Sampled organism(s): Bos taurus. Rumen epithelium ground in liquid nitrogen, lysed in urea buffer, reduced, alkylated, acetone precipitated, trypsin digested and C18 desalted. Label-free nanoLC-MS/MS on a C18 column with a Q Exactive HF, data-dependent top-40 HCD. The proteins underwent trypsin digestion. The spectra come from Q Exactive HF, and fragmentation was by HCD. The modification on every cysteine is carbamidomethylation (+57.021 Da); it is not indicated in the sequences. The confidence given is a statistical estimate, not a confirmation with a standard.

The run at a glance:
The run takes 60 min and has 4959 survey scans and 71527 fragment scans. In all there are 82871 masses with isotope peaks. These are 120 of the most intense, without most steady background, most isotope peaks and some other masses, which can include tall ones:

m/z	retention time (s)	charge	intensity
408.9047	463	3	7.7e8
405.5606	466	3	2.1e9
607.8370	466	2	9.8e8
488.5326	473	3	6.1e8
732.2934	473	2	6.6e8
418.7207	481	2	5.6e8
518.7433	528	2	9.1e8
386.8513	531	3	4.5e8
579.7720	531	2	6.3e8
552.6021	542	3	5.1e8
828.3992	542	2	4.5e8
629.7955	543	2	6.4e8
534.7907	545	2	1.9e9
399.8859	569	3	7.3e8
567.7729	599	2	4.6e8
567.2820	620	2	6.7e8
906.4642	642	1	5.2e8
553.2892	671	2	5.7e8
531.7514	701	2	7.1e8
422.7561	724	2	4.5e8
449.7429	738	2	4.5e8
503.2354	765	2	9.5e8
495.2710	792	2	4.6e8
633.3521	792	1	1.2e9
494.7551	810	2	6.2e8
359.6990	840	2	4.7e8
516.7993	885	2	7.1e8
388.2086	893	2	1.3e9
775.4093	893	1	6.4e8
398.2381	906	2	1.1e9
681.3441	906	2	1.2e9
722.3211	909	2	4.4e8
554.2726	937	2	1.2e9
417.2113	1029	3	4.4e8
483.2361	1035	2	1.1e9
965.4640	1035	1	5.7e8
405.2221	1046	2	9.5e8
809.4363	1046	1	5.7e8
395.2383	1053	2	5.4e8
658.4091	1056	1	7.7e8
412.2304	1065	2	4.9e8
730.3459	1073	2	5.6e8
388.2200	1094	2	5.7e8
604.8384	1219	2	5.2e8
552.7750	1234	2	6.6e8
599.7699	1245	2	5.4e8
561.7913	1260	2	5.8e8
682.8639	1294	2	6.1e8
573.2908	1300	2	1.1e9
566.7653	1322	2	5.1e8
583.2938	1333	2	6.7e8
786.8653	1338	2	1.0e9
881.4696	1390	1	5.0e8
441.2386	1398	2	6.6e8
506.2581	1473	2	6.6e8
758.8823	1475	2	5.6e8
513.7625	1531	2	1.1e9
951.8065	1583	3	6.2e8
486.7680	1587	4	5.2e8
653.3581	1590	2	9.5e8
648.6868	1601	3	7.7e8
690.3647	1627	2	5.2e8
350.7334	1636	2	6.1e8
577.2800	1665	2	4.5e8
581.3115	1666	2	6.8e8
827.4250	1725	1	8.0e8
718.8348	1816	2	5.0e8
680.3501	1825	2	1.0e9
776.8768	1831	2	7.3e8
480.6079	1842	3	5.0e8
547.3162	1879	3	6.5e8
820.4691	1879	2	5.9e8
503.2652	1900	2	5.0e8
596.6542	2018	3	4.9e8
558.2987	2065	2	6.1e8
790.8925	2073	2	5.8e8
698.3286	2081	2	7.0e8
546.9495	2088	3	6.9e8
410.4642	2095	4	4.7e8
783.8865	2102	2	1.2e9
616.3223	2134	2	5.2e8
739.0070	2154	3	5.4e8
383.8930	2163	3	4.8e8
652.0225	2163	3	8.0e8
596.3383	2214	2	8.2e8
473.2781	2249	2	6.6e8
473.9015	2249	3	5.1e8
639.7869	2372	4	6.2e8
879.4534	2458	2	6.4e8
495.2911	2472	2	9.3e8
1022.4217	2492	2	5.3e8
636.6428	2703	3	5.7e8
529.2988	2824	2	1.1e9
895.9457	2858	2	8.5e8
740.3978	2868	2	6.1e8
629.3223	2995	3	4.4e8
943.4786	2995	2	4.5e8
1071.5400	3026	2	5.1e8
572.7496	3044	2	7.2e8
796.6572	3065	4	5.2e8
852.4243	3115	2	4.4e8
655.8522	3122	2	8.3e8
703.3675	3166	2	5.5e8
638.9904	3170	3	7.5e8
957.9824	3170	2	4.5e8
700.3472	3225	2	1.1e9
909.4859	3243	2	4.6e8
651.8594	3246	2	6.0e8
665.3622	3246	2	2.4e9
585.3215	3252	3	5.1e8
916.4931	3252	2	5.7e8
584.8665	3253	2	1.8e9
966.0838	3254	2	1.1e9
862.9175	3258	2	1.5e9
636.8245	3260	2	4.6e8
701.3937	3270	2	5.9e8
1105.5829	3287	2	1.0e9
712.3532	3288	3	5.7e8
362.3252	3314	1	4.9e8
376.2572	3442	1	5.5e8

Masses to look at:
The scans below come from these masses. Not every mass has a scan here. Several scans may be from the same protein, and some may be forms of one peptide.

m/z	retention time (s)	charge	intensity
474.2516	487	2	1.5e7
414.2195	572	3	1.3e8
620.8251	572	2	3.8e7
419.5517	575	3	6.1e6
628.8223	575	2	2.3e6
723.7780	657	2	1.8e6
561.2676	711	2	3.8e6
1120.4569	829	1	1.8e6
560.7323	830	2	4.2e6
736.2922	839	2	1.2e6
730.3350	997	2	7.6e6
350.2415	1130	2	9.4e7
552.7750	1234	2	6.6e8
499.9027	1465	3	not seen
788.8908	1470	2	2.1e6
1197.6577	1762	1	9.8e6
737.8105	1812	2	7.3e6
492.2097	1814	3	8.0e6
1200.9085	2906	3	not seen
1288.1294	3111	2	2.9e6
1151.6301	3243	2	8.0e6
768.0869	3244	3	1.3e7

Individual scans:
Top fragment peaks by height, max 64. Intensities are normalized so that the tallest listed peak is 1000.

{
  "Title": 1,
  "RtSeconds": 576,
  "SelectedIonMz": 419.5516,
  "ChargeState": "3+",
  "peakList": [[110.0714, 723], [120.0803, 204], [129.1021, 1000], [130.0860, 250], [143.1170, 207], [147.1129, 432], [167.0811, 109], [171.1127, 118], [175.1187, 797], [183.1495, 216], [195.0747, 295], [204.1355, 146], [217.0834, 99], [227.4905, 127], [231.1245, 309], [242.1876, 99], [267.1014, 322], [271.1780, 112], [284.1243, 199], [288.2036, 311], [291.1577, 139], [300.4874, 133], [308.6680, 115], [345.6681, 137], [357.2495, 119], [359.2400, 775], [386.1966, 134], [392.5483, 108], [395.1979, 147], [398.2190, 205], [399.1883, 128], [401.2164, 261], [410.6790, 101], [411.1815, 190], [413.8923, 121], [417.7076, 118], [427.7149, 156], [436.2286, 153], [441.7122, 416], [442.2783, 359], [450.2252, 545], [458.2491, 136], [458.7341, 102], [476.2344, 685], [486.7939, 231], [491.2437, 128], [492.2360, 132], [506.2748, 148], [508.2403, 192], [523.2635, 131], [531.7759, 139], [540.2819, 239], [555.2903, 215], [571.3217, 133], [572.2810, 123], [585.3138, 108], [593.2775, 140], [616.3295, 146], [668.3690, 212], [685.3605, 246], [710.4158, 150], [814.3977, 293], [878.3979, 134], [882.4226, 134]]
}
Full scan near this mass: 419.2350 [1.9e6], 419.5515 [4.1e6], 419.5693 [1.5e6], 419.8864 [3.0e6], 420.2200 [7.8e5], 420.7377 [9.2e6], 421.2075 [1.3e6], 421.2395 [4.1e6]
Peaks accounted for:
- y1, 175.12
- y2, 288.20
- y3, 359.24
- y4, 506.27
- y7, 878.40
- y8^2, 508.24
- y9^2, 572.28
- b2, 242.19
- y2-17, 271.18
- y4-64, 442.28
- y5-64, 571.32
- y6-64, 685.36
- y8-64^2, 476.23
- y9-64^2, 540.28
- p-64^3, 398.22
- immonium H, 110.07
Peptide call: LKHENEM(+15.99)ALR
Confidence in the match: 0.99
Close rivals: none found
Source protein: KRT15 protein (KRT15, Q17QL7)

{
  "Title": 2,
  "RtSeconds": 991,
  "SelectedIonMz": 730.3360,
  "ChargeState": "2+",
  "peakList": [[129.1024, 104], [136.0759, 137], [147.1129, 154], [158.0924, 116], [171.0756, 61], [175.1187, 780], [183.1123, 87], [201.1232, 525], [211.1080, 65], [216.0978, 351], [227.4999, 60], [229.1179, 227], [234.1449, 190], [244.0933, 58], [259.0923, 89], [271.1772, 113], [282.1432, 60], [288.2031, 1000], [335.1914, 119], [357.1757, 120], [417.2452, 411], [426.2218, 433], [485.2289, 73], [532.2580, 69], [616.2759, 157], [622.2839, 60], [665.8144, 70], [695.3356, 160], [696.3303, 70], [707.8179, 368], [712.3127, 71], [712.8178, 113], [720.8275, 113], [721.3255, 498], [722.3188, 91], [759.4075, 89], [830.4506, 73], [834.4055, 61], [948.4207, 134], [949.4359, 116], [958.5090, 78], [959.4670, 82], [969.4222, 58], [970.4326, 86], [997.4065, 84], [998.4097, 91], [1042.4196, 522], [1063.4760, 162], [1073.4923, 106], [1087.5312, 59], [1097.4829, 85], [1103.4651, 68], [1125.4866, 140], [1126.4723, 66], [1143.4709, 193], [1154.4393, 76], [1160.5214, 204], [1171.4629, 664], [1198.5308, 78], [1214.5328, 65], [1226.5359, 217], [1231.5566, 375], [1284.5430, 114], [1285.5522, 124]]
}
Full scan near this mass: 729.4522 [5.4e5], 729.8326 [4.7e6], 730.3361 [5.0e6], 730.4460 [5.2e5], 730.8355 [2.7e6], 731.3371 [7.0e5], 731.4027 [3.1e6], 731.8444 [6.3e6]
Peaks accounted for:
- y1, 147.11
- y2, 234.14
- y3, 335.19
- y9, 1073.49
- y10, 1160.52
- y11, 1231.56
- y11^2, 616.28
- y12^2, 665.81
- b2, 229.12
- b10, 1125.49
- b11, 1226.54
- y1-18, 129.10
- y11-17, 1214.53
- b2-18, 211.11
- b3-18, 282.14
- a2, 201.12
- a10, 1097.48
- a11, 1198.53
- p-18^2, 721.33
Peptide call: EVASNTEMIQTSK and a sodium ion in place of a proton (+21.982 Da), position not fixed by the fragments
Confidence in the match: 0.90
Close rivals: none found
Source protein: KRT15 protein (KRT15, Q17QL7)
Likely also present: TNYNDRYDEIR, 2+, precursor 729.83. Ions: y1 175.12, b2 216.10, y2 288.20, y3 417.25, y5 695.34, b8 1042.42, b9 1171.46, b10 1284.54

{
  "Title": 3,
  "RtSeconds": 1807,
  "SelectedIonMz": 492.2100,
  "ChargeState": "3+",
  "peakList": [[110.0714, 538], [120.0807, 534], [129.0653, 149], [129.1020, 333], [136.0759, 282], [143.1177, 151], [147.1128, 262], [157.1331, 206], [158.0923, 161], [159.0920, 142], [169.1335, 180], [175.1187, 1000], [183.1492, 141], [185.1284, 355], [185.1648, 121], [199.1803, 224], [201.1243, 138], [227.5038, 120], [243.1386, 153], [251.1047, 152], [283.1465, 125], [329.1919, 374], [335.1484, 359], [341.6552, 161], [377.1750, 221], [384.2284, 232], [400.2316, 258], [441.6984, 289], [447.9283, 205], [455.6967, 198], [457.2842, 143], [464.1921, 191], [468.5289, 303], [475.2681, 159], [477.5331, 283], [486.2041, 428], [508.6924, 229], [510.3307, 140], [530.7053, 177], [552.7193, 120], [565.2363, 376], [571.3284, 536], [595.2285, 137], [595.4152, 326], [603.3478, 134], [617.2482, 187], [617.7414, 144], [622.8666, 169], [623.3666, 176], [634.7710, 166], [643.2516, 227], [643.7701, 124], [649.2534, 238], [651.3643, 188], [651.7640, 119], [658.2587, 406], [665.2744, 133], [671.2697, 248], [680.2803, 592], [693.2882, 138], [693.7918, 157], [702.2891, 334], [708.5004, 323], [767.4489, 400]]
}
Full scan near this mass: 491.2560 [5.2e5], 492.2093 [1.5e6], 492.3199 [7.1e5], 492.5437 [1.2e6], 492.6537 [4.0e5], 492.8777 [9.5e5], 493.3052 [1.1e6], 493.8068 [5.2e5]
Peaks accounted for:
- y1, 175.12
- y2, 335.15
- y3, 464.19
- y4, 565.24
- y9^2, 552.72
- y10^2, 617.25
- y12^2, 702.29
- y12^3, 468.53
- b2, 129.07
- y1-17, 158.09
- y11-17^2, 665.27
- y12-18^2, 693.29
- p-18^3, 486.20
- y12-18^2 M+1, 693.79
Peptide call: AGLESTLAETECR with a calcium ion in place of two protons (+37.947 Da) (unlocalised)
Confidence in the match: 0.90
Close rivals: none found
Source protein: KRT15 protein (KRT15, Q17QL7)

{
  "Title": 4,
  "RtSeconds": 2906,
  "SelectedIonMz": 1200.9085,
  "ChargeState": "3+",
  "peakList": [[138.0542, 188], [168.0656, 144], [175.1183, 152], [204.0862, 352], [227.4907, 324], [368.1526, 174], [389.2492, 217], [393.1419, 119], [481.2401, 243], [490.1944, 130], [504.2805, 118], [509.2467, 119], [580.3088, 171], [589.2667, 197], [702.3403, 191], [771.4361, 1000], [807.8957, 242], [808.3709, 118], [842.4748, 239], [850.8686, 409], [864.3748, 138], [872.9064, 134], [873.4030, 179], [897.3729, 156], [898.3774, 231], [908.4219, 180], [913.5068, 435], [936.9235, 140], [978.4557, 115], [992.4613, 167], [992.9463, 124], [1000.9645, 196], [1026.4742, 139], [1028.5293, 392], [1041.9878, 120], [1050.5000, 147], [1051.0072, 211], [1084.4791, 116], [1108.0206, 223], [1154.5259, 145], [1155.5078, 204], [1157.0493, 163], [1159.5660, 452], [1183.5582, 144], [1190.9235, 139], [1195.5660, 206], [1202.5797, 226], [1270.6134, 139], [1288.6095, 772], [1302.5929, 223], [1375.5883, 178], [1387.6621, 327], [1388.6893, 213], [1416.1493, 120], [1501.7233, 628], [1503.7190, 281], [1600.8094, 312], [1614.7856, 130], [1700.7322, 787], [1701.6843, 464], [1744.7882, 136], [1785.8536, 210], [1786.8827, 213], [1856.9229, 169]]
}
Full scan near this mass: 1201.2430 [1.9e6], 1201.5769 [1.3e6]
Peaks accounted for:
- y1, 175.12
- y3, 389.25
- y4, 504.28
- y7, 771.44
- y8, 842.47
- y9, 913.51
- y10, 1028.53
- y11, 1159.57
- y12, 1288.61
- y13, 1387.66
- y14, 1501.72
- y15, 1600.81
- y17, 1785.85
- y18, 1856.92
- b4, 509.25
- b7, 898.38
- b8, 1026.47
- b9, 1155.51
- b10, 1302.59
- b14, 1744.79
- b14^2, 872.91
- b15^2, 908.42
- b16^2, 936.92
- b17^2, 1000.96
- b18^2, 1050.50
- b20^2, 1157.05
- y12-18, 1270.61
- b14-17^2, 864.37
- b17-17^2, 992.46
- b18-17^2, 1041.99
- b14^2 M+1, 873.40
- b18^2 M+1, 1051.01
Peptide call: KNHEEEMKEFSNQLAGQVNVEMDAAPAVDLTR
Confidence in the match: 0.99
Close rivals: none found
Source protein: KRT15 protein (KRT15, Q17QL7)

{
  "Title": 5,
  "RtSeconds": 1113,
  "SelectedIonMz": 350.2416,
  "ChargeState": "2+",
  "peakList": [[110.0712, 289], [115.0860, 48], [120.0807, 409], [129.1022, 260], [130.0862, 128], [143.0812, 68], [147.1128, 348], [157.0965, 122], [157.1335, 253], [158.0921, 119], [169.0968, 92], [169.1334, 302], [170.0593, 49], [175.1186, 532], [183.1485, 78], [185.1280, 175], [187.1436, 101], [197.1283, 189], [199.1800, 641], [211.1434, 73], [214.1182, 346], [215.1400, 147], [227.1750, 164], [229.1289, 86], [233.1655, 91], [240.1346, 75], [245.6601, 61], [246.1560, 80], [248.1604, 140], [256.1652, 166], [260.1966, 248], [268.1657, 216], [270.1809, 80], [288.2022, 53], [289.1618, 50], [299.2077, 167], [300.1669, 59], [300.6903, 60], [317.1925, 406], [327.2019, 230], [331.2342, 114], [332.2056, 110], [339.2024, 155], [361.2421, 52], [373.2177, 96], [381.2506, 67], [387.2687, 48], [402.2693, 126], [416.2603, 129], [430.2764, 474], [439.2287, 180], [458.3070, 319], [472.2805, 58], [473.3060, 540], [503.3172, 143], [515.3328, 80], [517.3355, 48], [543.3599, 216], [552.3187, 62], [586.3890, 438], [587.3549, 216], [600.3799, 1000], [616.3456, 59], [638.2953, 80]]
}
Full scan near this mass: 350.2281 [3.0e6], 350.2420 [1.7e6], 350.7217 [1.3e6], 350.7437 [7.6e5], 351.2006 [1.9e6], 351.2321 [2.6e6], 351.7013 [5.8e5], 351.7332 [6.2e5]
Peaks accounted for:
- y1, 147.11
- y2, 260.20
- y3, 331.23
- y4, 402.27
- y5, 473.31
- y6, 586.39
- b2, 227.18
- y1-18, 129.10
- y1-17, 130.09
- a2, 199.18
- int. AAA, 214.12
- int. LAA, 256.17
- int. LAAA, 327.20
Peptide call: ILAAAIK
Confidence in the match: 0.80
Close rivals: LLAAALK (confidence 0.15)
Mass alone cannot separate the I and L versions.
Source protein: KRT15 protein (KRT15, Q17QL7)

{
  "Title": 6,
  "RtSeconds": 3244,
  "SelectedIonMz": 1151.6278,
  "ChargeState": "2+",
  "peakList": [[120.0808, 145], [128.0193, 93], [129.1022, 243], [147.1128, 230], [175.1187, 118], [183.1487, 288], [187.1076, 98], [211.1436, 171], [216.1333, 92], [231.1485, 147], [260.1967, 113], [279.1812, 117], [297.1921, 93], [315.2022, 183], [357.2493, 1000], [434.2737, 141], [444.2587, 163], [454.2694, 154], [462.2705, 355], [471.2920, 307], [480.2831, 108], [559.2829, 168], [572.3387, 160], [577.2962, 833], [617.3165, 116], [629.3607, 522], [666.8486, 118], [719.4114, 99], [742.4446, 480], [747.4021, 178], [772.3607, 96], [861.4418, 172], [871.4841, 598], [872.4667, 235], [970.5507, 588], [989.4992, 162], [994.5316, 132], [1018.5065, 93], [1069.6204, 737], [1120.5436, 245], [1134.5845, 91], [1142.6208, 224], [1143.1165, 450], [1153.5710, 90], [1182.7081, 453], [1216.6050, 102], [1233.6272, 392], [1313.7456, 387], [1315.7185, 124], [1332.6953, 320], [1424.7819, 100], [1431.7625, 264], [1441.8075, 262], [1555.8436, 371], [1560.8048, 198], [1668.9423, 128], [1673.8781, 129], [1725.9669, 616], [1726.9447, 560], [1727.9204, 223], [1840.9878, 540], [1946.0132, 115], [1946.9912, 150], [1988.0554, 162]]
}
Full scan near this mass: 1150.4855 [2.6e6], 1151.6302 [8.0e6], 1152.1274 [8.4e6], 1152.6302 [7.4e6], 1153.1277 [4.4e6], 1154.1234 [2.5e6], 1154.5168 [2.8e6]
Peaks accounted for:
- y1, 147.11
- y2, 260.20
- y3, 357.25
- y4, 471.29
- y5, 572.34
- y6, 629.36
- y7, 742.44
- y8, 871.48
- y9, 970.55
- y10, 1069.62
- y11, 1182.71
- y12, 1313.75
- y13, 1441.81
- y14, 1555.84
- y15, 1668.94
- y16, 1725.97
- y17, 1840.99
- y18, 1988.06
- y18^2, 994.53
- b2, 216.13
- b3, 315.20
- b4, 462.27
- b5, 577.30
- b7, 747.40
- b8, 861.44
- b9, 989.50
- b10, 1120.54
- b11, 1233.63
- b11^2, 617.32
- b12, 1332.70
- b12^2, 666.85
- b13, 1431.76
- b14, 1560.80
- b15, 1673.88
- b18, 1946.01
- y1-18, 129.10
- y4-17, 454.27
- y13-17, 1424.78
- b3-18, 297.19
- b4-18, 444.26
- b5-18, 559.28
- b11-17, 1216.61
- a4, 434.27
- a7, 719.41
- p-18^2, 1142.62
- p-17^2, 1143.12
- int. PL-28, 183.15
- int. SV, 187.11
- int. PL, 211.14
- immonium F, 120.08
Peptide call: KSVFN(+0.98)GLNQMIVVELGTNPLK
Confidence in the match: 0.99
Close rivals: none found
Source protein: Decorin (DCN, P21793)

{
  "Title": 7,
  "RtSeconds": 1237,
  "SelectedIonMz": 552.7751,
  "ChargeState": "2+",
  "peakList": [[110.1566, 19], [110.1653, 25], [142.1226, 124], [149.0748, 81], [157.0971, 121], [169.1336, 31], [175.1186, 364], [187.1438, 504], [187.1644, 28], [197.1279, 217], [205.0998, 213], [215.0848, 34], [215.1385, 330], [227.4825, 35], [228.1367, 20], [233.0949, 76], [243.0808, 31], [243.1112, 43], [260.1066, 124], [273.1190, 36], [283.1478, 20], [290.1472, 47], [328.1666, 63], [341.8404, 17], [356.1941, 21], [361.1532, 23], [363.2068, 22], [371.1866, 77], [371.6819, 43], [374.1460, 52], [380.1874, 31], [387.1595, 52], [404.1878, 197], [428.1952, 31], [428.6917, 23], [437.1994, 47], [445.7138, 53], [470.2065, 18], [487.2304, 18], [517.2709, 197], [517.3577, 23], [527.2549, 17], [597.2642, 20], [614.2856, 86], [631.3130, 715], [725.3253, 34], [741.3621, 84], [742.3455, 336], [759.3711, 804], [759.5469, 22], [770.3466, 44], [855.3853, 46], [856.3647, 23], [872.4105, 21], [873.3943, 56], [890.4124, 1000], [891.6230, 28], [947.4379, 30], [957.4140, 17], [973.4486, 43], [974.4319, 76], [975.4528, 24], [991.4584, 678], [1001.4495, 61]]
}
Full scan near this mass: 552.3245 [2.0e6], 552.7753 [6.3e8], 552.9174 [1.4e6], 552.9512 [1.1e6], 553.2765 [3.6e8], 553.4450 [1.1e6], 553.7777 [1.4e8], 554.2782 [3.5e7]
Peaks accounted for:
- y1, 175.12
- y2, 290.15
- y3, 404.19
- y4, 517.27
- y5, 631.31
- y6, 759.37
- y6^2, 380.19
- y7, 890.41
- y7^2, 445.71
- y8, 991.46
- b2, 215.14
- y2-17, 273.12
- y3-17, 387.16
- y5-17, 614.29
- y6-18, 741.36
- y6-17, 742.35
- y6-18^2, 371.19
- y7-18, 872.41
- y7-17, 873.39
- y7-17^2, 437.20
- y8-18, 973.45
- y8-17, 974.43
- y8-18^2, 487.23
- b2-18, 197.13
- b3-18, 328.17
- a2, 187.14
- int. TM-28, 205.10
- int. TM-18, 215.08
- int. TM, 233.09
- int. MQ, 260.11
- int. QNL, 356.19
- int. TMQ, 361.15
- int. MQN, 374.15
Peptide call: LTMQNLNDR
Confidence in the match: 0.50
Close rivals: ITMQNLNDR (confidence 0.50)
Mass alone cannot separate the I and L versions.
Source protein: KRT15 protein (KRT15, Q17QL7) (or a close relative)

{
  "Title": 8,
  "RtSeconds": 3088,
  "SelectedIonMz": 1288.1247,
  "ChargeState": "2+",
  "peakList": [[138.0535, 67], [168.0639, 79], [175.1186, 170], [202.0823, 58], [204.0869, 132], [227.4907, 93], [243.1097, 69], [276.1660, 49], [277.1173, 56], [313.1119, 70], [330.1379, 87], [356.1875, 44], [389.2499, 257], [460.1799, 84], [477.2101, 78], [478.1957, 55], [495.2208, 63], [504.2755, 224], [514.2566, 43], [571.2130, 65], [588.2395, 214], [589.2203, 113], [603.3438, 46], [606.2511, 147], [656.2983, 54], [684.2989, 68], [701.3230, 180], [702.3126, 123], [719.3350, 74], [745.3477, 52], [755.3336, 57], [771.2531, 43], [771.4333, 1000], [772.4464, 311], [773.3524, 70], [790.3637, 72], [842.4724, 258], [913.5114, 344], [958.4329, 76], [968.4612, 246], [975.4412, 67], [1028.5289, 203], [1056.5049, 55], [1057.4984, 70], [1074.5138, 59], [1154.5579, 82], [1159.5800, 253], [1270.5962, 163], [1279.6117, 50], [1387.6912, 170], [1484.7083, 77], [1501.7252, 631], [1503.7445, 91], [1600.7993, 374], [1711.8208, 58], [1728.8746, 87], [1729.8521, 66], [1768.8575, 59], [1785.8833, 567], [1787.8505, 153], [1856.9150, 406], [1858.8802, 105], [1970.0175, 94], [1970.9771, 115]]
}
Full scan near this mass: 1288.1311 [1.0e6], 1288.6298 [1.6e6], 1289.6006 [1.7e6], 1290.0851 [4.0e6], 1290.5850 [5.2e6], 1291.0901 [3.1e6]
Against scan 4, this peptide measures about 1025.47 Da lighter. Shared peaks include scan 4's y9, y10, y11, y13, y14, y15, y17 and y18. Shifted by that mass: that scan's b10 to 277.12 (b2 here), b14 to 719.34 (b6 here).
Peaks accounted for:
- y1, 175.12
- y2, 276.17
- y3, 389.25
- y4, 504.28
- y5, 603.34
- y7, 771.43
- y8, 842.47
- y9, 913.51
- y10, 1028.53
- y11, 1159.58
- y13, 1387.69
- y14, 1501.73
- y15, 1600.80
- y16, 1728.87
- y17, 1785.88
- y18, 1856.92
- y19, 1970.02
- b2, 277.12
- b4, 478.20
- b5, 606.25
- b6, 719.34
- b7, 790.36
- b9, 975.44
- b10, 1074.51
- y14-17, 1484.71
- y16-17, 1711.82
- y17-17, 1768.86
- b4-18, 460.18
- b5-18, 588.24
- b5-17, 589.22
- b6-18, 701.32
- b6-17, 702.31
- b7-17, 773.35
- b9-17, 958.43
- b10-18, 1056.50
- b10-17, 1057.50
- b12-17, 1270.60
- p-17^2, 1279.61
- int. SN, 202.08
- int. NQ, 243.11
- int. SNQ, 330.14
- int. FSNQ, 477.21
Peptide call: EFSNQLAGQVNVEMDAAPAVDLTR
Confidence in the match: 0.99
Close rivals: none found
Source protein: KRT15 protein (KRT15, Q17QL7)

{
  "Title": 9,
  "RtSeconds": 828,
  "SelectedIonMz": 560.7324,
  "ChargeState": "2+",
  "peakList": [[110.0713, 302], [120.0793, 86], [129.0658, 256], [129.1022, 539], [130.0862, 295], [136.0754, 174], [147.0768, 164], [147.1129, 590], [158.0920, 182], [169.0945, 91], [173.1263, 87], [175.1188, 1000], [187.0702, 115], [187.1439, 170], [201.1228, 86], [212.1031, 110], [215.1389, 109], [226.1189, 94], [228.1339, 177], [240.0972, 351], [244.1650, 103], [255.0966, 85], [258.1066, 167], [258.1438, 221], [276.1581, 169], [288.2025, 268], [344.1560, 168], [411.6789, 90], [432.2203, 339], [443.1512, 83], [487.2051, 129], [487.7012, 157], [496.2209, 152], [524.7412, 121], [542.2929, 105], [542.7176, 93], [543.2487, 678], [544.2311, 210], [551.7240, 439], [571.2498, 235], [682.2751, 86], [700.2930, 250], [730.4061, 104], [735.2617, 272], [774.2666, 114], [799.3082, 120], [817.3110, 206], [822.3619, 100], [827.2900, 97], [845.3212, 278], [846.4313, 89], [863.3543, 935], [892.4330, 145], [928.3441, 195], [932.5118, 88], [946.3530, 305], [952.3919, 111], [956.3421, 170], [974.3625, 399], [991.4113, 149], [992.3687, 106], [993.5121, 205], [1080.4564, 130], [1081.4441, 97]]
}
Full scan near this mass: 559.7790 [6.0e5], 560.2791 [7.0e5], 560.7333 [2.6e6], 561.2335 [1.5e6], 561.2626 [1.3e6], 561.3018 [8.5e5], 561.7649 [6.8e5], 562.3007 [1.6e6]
Peaks accounted for:
- y1, 147.11
- y2, 276.16
- y6, 700.29
- y7, 863.35
- y8, 991.41
- y8^2, 496.22
- b2, 258.11
- b6, 774.27
- b7, 845.32
- b8, 974.36
- y1-18, 129.10
- y1-17, 130.09
- y2-18, 258.14
- y6-18, 682.28
- y8-18^2, 487.21
- y8-17^2, 487.70
- b2-18, 240.10
- b7-18, 827.29
- b8-18, 956.34
- a7, 817.31
- a8, 946.35
- p-18^2, 551.72
- int. QYE(+21.98), 443.15
- immonium Y, 136.08
Peptide call: EQYEAMAEK plus a sodium ion in place of a proton (+21.982 Da), site not determined
Confidence in the match: 0.90
Close rivals: none found
Source protein: KRT15 protein (KRT15, Q17QL7)

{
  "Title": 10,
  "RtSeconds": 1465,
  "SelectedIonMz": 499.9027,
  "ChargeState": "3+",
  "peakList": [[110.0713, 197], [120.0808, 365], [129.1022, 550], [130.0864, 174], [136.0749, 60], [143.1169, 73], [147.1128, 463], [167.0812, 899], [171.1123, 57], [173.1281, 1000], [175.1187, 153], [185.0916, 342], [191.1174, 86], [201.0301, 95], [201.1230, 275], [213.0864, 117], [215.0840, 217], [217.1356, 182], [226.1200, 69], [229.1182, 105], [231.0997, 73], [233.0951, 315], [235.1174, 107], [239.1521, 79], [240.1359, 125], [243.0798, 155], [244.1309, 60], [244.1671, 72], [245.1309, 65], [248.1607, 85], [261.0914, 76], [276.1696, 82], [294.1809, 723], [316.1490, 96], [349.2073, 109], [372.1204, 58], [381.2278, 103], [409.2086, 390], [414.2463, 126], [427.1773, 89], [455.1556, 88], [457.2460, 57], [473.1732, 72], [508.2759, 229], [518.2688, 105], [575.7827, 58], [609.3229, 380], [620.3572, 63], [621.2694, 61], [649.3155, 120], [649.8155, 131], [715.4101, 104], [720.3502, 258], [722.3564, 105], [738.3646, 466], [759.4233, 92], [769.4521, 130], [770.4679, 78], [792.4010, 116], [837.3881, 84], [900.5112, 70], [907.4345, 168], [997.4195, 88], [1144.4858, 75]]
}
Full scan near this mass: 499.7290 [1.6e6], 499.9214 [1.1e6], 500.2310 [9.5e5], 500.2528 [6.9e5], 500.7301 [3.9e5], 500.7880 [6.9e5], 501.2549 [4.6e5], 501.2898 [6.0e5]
Peaks accounted for:
- y1, 147.11
- y2, 294.18
- y6, 722.36
- y7, 837.39
- y8, 997.42
- y9, 1144.49
- y10^2, 621.27
- y1-18, 129.10
- y1-17, 130.09
- y2-18, 276.17
- b2-18, 239.15
- b2-17, 240.14
- b2-18^2, 120.08
- immonium H, 110.07
Peptide call: KQPFCDGSHFFK
Confidence in the match: 0.99
Close rivals: none found
Source protein: MLLT6, PHD finger containing (MLLT6, F1MLY5)
Likely also present: EMETVDFK, 2+, precursor 499.73. Ions: b2 261.09, y3 409.21, y4 508.28, y5 609.32, y6 738.36

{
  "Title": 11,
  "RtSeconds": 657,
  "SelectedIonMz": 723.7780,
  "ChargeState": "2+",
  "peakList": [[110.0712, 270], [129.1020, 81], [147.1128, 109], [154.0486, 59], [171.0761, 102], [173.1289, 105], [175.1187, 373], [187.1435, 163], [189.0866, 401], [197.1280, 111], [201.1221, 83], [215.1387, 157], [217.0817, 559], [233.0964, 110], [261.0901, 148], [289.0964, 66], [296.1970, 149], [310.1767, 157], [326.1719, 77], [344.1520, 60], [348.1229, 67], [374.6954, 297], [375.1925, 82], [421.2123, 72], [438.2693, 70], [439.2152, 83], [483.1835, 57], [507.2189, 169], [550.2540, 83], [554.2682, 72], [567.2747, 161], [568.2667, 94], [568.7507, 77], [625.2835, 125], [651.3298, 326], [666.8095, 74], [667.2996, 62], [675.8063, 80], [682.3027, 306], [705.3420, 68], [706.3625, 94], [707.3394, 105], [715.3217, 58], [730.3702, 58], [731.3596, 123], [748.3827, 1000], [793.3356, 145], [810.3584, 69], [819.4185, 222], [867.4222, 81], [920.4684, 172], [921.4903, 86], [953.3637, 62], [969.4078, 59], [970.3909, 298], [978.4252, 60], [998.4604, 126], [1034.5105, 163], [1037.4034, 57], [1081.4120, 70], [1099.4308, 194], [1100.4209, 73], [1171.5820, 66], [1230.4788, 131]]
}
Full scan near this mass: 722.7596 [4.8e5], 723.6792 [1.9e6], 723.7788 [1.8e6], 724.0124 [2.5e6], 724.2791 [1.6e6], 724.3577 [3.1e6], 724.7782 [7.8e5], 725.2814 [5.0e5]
Peaks accounted for:
- y1, 147.11
- y2, 310.18
- y3, 439.22
- y4, 567.27
- y5, 682.30
- y6, 810.36
- y7, 970.39
- y8, 1099.43
- y9, 1230.48
- b2, 217.08
- b3, 348.12
- y1-18, 129.10
- y3-18, 421.21
- y4-17, 550.25
- y6-17, 793.34
- y7-17, 953.36
- y8-18, 1081.41
- a2, 189.09
Peptide call: SEMECQN(+0.98)QEYK
Confidence in the match: 0.95
Close rivals: none found
Source protein: KRT15 protein (KRT15, Q17QL7)

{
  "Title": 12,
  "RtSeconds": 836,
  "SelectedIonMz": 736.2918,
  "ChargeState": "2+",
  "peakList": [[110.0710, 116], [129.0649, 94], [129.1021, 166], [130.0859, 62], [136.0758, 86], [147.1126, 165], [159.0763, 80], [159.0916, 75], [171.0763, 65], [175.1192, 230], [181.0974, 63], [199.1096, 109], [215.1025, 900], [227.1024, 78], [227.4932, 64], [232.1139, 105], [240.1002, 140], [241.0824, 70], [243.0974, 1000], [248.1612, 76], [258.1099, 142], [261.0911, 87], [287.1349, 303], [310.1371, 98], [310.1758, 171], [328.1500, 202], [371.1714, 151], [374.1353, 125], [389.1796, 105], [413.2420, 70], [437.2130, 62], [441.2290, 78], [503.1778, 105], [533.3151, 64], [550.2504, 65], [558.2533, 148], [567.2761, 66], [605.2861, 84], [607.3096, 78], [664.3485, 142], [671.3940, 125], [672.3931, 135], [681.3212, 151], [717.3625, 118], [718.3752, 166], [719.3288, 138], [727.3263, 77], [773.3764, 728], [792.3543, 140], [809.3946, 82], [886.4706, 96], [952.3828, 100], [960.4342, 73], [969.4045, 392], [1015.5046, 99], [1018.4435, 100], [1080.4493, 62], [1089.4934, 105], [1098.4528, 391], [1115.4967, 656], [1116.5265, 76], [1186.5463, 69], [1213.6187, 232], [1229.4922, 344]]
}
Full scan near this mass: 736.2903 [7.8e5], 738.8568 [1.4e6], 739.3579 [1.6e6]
Compared with scan 11, the neutral mass is about 25.03 Da heavier. The peaks in common include scan 11's y1, y2 and y4.
Peaks accounted for:
- y1, 147.11
- y2, 310.18
- y4, 567.28
- y5, 681.32
- y7, 969.40
- y8, 1098.45
- y9, 1229.49
- b2, 243.10
- b3, 374.14
- b4, 503.18
- y1-18, 129.10
- y1-17, 130.09
- y4-17, 550.25
- y6-17, 792.35
- y7-17, 952.38
- y8-18, 1080.45
- a2, 215.10
- int. QE, 258.11
- int. EM, 261.09
- immonium Y, 136.08
Peptide call: (+26.02)-SEMECQNQEYK
Confidence in the match: 0.80
Close rivals: none of these (confidence 0.20)
Source protein: KRT15 protein (KRT15, Q17QL7), if the peptide is right

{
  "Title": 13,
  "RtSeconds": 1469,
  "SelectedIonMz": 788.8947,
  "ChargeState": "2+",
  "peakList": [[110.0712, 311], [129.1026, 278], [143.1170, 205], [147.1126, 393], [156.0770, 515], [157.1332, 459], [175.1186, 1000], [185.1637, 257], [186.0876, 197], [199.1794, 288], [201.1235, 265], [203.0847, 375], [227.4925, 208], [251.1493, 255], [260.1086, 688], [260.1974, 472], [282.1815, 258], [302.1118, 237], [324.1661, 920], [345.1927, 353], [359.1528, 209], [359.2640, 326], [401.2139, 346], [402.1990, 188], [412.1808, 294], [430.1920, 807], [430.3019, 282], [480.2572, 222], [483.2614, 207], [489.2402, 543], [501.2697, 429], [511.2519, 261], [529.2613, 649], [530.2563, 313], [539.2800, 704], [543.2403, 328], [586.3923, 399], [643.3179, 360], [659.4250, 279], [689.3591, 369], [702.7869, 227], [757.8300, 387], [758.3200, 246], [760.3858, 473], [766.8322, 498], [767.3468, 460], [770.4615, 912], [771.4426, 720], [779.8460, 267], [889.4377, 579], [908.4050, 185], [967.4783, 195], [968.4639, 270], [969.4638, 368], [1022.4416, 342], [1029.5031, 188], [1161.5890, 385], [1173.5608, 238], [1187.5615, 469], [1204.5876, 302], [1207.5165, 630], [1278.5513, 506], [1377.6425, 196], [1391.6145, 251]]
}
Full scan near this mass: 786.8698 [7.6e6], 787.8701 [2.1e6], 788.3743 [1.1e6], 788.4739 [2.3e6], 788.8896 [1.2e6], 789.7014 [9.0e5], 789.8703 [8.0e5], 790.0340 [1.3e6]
Peaks accounted for:
- y1, 147.11
- y7, 489.24
- y9, 689.36
- y10, 760.39
- y11, 889.44
- b2, 203.08
- b3, 260.11
- y1-18, 129.10
Peptide call: MAGIGTREASLGGGGGGK isolated at M+1
Confidence in the match: 0.80
Close rivals: none of these (confidence 0.20)
Source protein: KRT15 protein (KRT15, Q17QL7), if the peptide is right

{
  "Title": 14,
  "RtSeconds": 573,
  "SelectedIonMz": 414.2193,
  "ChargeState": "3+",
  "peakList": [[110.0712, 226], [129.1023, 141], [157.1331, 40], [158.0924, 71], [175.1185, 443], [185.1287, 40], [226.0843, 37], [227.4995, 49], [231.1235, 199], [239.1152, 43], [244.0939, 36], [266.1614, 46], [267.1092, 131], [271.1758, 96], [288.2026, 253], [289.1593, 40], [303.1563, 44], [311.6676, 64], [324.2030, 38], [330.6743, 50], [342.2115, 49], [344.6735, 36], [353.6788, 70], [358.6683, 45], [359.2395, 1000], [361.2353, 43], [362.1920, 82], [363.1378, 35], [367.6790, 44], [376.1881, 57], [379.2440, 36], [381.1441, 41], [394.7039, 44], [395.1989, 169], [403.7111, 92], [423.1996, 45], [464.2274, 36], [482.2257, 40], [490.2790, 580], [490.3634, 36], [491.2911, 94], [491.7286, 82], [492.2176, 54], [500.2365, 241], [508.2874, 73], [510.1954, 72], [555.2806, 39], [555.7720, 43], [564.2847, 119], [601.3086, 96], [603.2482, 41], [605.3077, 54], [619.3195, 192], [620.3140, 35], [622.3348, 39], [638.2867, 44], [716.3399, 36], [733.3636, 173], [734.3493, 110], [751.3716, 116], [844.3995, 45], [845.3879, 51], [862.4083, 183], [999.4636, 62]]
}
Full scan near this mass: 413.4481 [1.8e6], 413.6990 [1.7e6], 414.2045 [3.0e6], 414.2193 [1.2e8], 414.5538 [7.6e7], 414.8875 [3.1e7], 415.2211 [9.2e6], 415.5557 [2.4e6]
Against scan 1, the neutral mass is about 16.00 Da lighter. Recurring here: that scan's y1, y2 and y3. Shifted by that mass, divided by the ion's charge: that scan's y4 to 490.28, y7 to 862.41, y8^2 to 500.24, y9^2 to 564.28.
Peaks accounted for:
- y1, 175.12
- y2, 288.20
- y3, 359.24
- y4, 490.28
- y5, 619.32
- y6, 733.36
- y7, 862.41
- y8, 999.46
- y8^2, 500.24
- y9^2, 564.28
- b3, 379.24
- b4, 508.29
- b5, 622.33
- b5^2, 311.67
- b6, 751.37
- b6^2, 376.19
- y1-17, 158.09
- y2-17, 271.18
- y3-17, 342.21
- y5-18, 601.31
- y6-17, 716.34
- y6-17^2, 358.67
- y7-18, 844.40
- y7-17, 845.39
- y9-18^2, 555.28
- y9-17^2, 555.77
- b3-18, 361.24
- b5-17, 605.31
- b5-17^2, 303.16
- b6-17, 734.35
- b6-17^2, 367.68
- int. AL-28, 157.13
- int. AL, 185.13
- int. HE-28, 239.12
- int. EN, 244.09
- int. KH, 266.16
- int. HE, 267.11
- int. HENE, 510.20
- immonium H, 110.07
Peptide call: LKHENEMALR
Confidence in the match: 0.99
Close rivals: none found
Source protein: KRT15 protein (KRT15, Q17QL7)

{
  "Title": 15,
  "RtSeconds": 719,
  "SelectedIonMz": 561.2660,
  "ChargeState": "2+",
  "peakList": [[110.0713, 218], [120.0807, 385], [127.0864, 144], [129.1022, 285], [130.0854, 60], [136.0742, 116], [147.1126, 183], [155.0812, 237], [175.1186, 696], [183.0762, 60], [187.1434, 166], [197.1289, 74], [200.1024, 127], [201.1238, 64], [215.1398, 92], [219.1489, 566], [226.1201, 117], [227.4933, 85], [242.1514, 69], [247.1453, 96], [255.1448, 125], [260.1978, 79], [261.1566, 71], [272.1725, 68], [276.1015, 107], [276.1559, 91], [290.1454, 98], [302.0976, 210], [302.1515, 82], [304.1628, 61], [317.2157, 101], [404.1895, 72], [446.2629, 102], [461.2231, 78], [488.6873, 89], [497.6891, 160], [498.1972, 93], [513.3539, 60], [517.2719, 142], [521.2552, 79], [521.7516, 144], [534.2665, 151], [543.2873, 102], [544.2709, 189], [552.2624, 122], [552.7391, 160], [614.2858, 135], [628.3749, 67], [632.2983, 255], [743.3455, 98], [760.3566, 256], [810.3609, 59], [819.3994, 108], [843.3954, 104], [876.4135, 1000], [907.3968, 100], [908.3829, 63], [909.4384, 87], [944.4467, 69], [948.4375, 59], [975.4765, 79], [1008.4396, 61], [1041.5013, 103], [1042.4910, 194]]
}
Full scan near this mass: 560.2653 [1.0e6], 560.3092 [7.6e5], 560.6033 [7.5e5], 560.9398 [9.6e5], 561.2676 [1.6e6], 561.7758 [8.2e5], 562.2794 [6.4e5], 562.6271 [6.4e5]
Peaks accounted for:
- y1, 175.12
- y2, 290.15
- y3, 404.19
- y4, 517.27
- y5, 632.30
- y6, 760.36
- y7, 907.40
- y8, 1008.44
- b2, 215.14
- y5-18, 614.29
- y7-64, 843.40
- y8-64, 944.45
- b2-18, 197.13
- a2, 187.14
- p-18^2, 552.26
Peptide call: LTM(+15.99)QN(+0.98)LNDR
Confidence in the match: 0.50
Close rivals: ITM(+15.99)QN(+0.98)LNDR (confidence 0.50)
Mass alone cannot separate the I and L versions.
Source protein: KRT15 protein (KRT15, Q17QL7) (or a close relative)

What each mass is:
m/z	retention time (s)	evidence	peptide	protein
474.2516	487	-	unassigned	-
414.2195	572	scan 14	LKHENEMALR	KRT15
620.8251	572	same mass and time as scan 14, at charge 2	LKHENEMALR	KRT15
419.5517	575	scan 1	LKHENEM(+15.99)ALR	KRT15
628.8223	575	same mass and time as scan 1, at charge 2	LKHENEM(+15.99)ALR	KRT15
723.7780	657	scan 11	SEMECQN(+0.98)QEYK	KRT15
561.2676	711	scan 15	LTM(+15.99)QN(+0.98)LNDR (I or L uncertain)	KRT15 (or a close relative)
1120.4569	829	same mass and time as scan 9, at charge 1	EQYEAMAEK + a sodium ion in place of a proton (+21.982 Da) (site open)	KRT15
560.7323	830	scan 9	EQYEAMAEK and a sodium ion in place of a proton (+21.982 Da), position not fixed by the fragments	KRT15
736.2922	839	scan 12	(+26.02)-SEMECQNQEYK (uncertain)	KRT15, if the peptide is right
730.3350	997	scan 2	EVASNTEMIQTSK and a sodium ion in place of a proton (+21.982 Da), position not fixed by the fragments	KRT15
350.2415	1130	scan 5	ILAAAIK (I or L uncertain)	KRT15
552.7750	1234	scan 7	LTMQNLNDR (I or L uncertain)	KRT15 (or a close relative)
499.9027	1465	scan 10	KQPFCDGSHFFK	MLLT6
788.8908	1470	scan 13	MAGIGTREASLGGGGGGK isolated at M+1 (uncertain)	KRT15, if the peptide is right
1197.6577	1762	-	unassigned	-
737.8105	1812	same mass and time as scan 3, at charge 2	AGLESTLAETECR and a calcium ion in place of two protons (+37.947 Da), position not fixed by the fragments	KRT15
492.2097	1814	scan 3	AGLESTLAETECR plus a calcium ion in place of two protons (+37.947 Da), site not determined	KRT15
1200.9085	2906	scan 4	KNHEEEMKEFSNQLAGQVNVEMDAAPAVDLTR	KRT15
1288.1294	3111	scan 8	EFSNQLAGQVNVEMDAAPAVDLTR	KRT15
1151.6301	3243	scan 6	KSVFN(+0.98)GLNQMIVVELGTNPLK	DCN
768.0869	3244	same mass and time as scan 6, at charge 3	KSVFN(+0.98)GLNQMIVVELGTNPLK	DCN

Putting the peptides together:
- Scans 1, 2, 3, 4, 5, 7, 8, 9, 11, 14 and 15: 9 peptides of KRT15 protein (KRT15, Q17QL7). These scans cover residues 105-113, 165-171, 191-200, 240-271, 278-286, 305-317, 342-354 and 378-388 of its 453 residues. 1 of the peptides could also come from a close relative. Scans 12 and 13 may belong here too.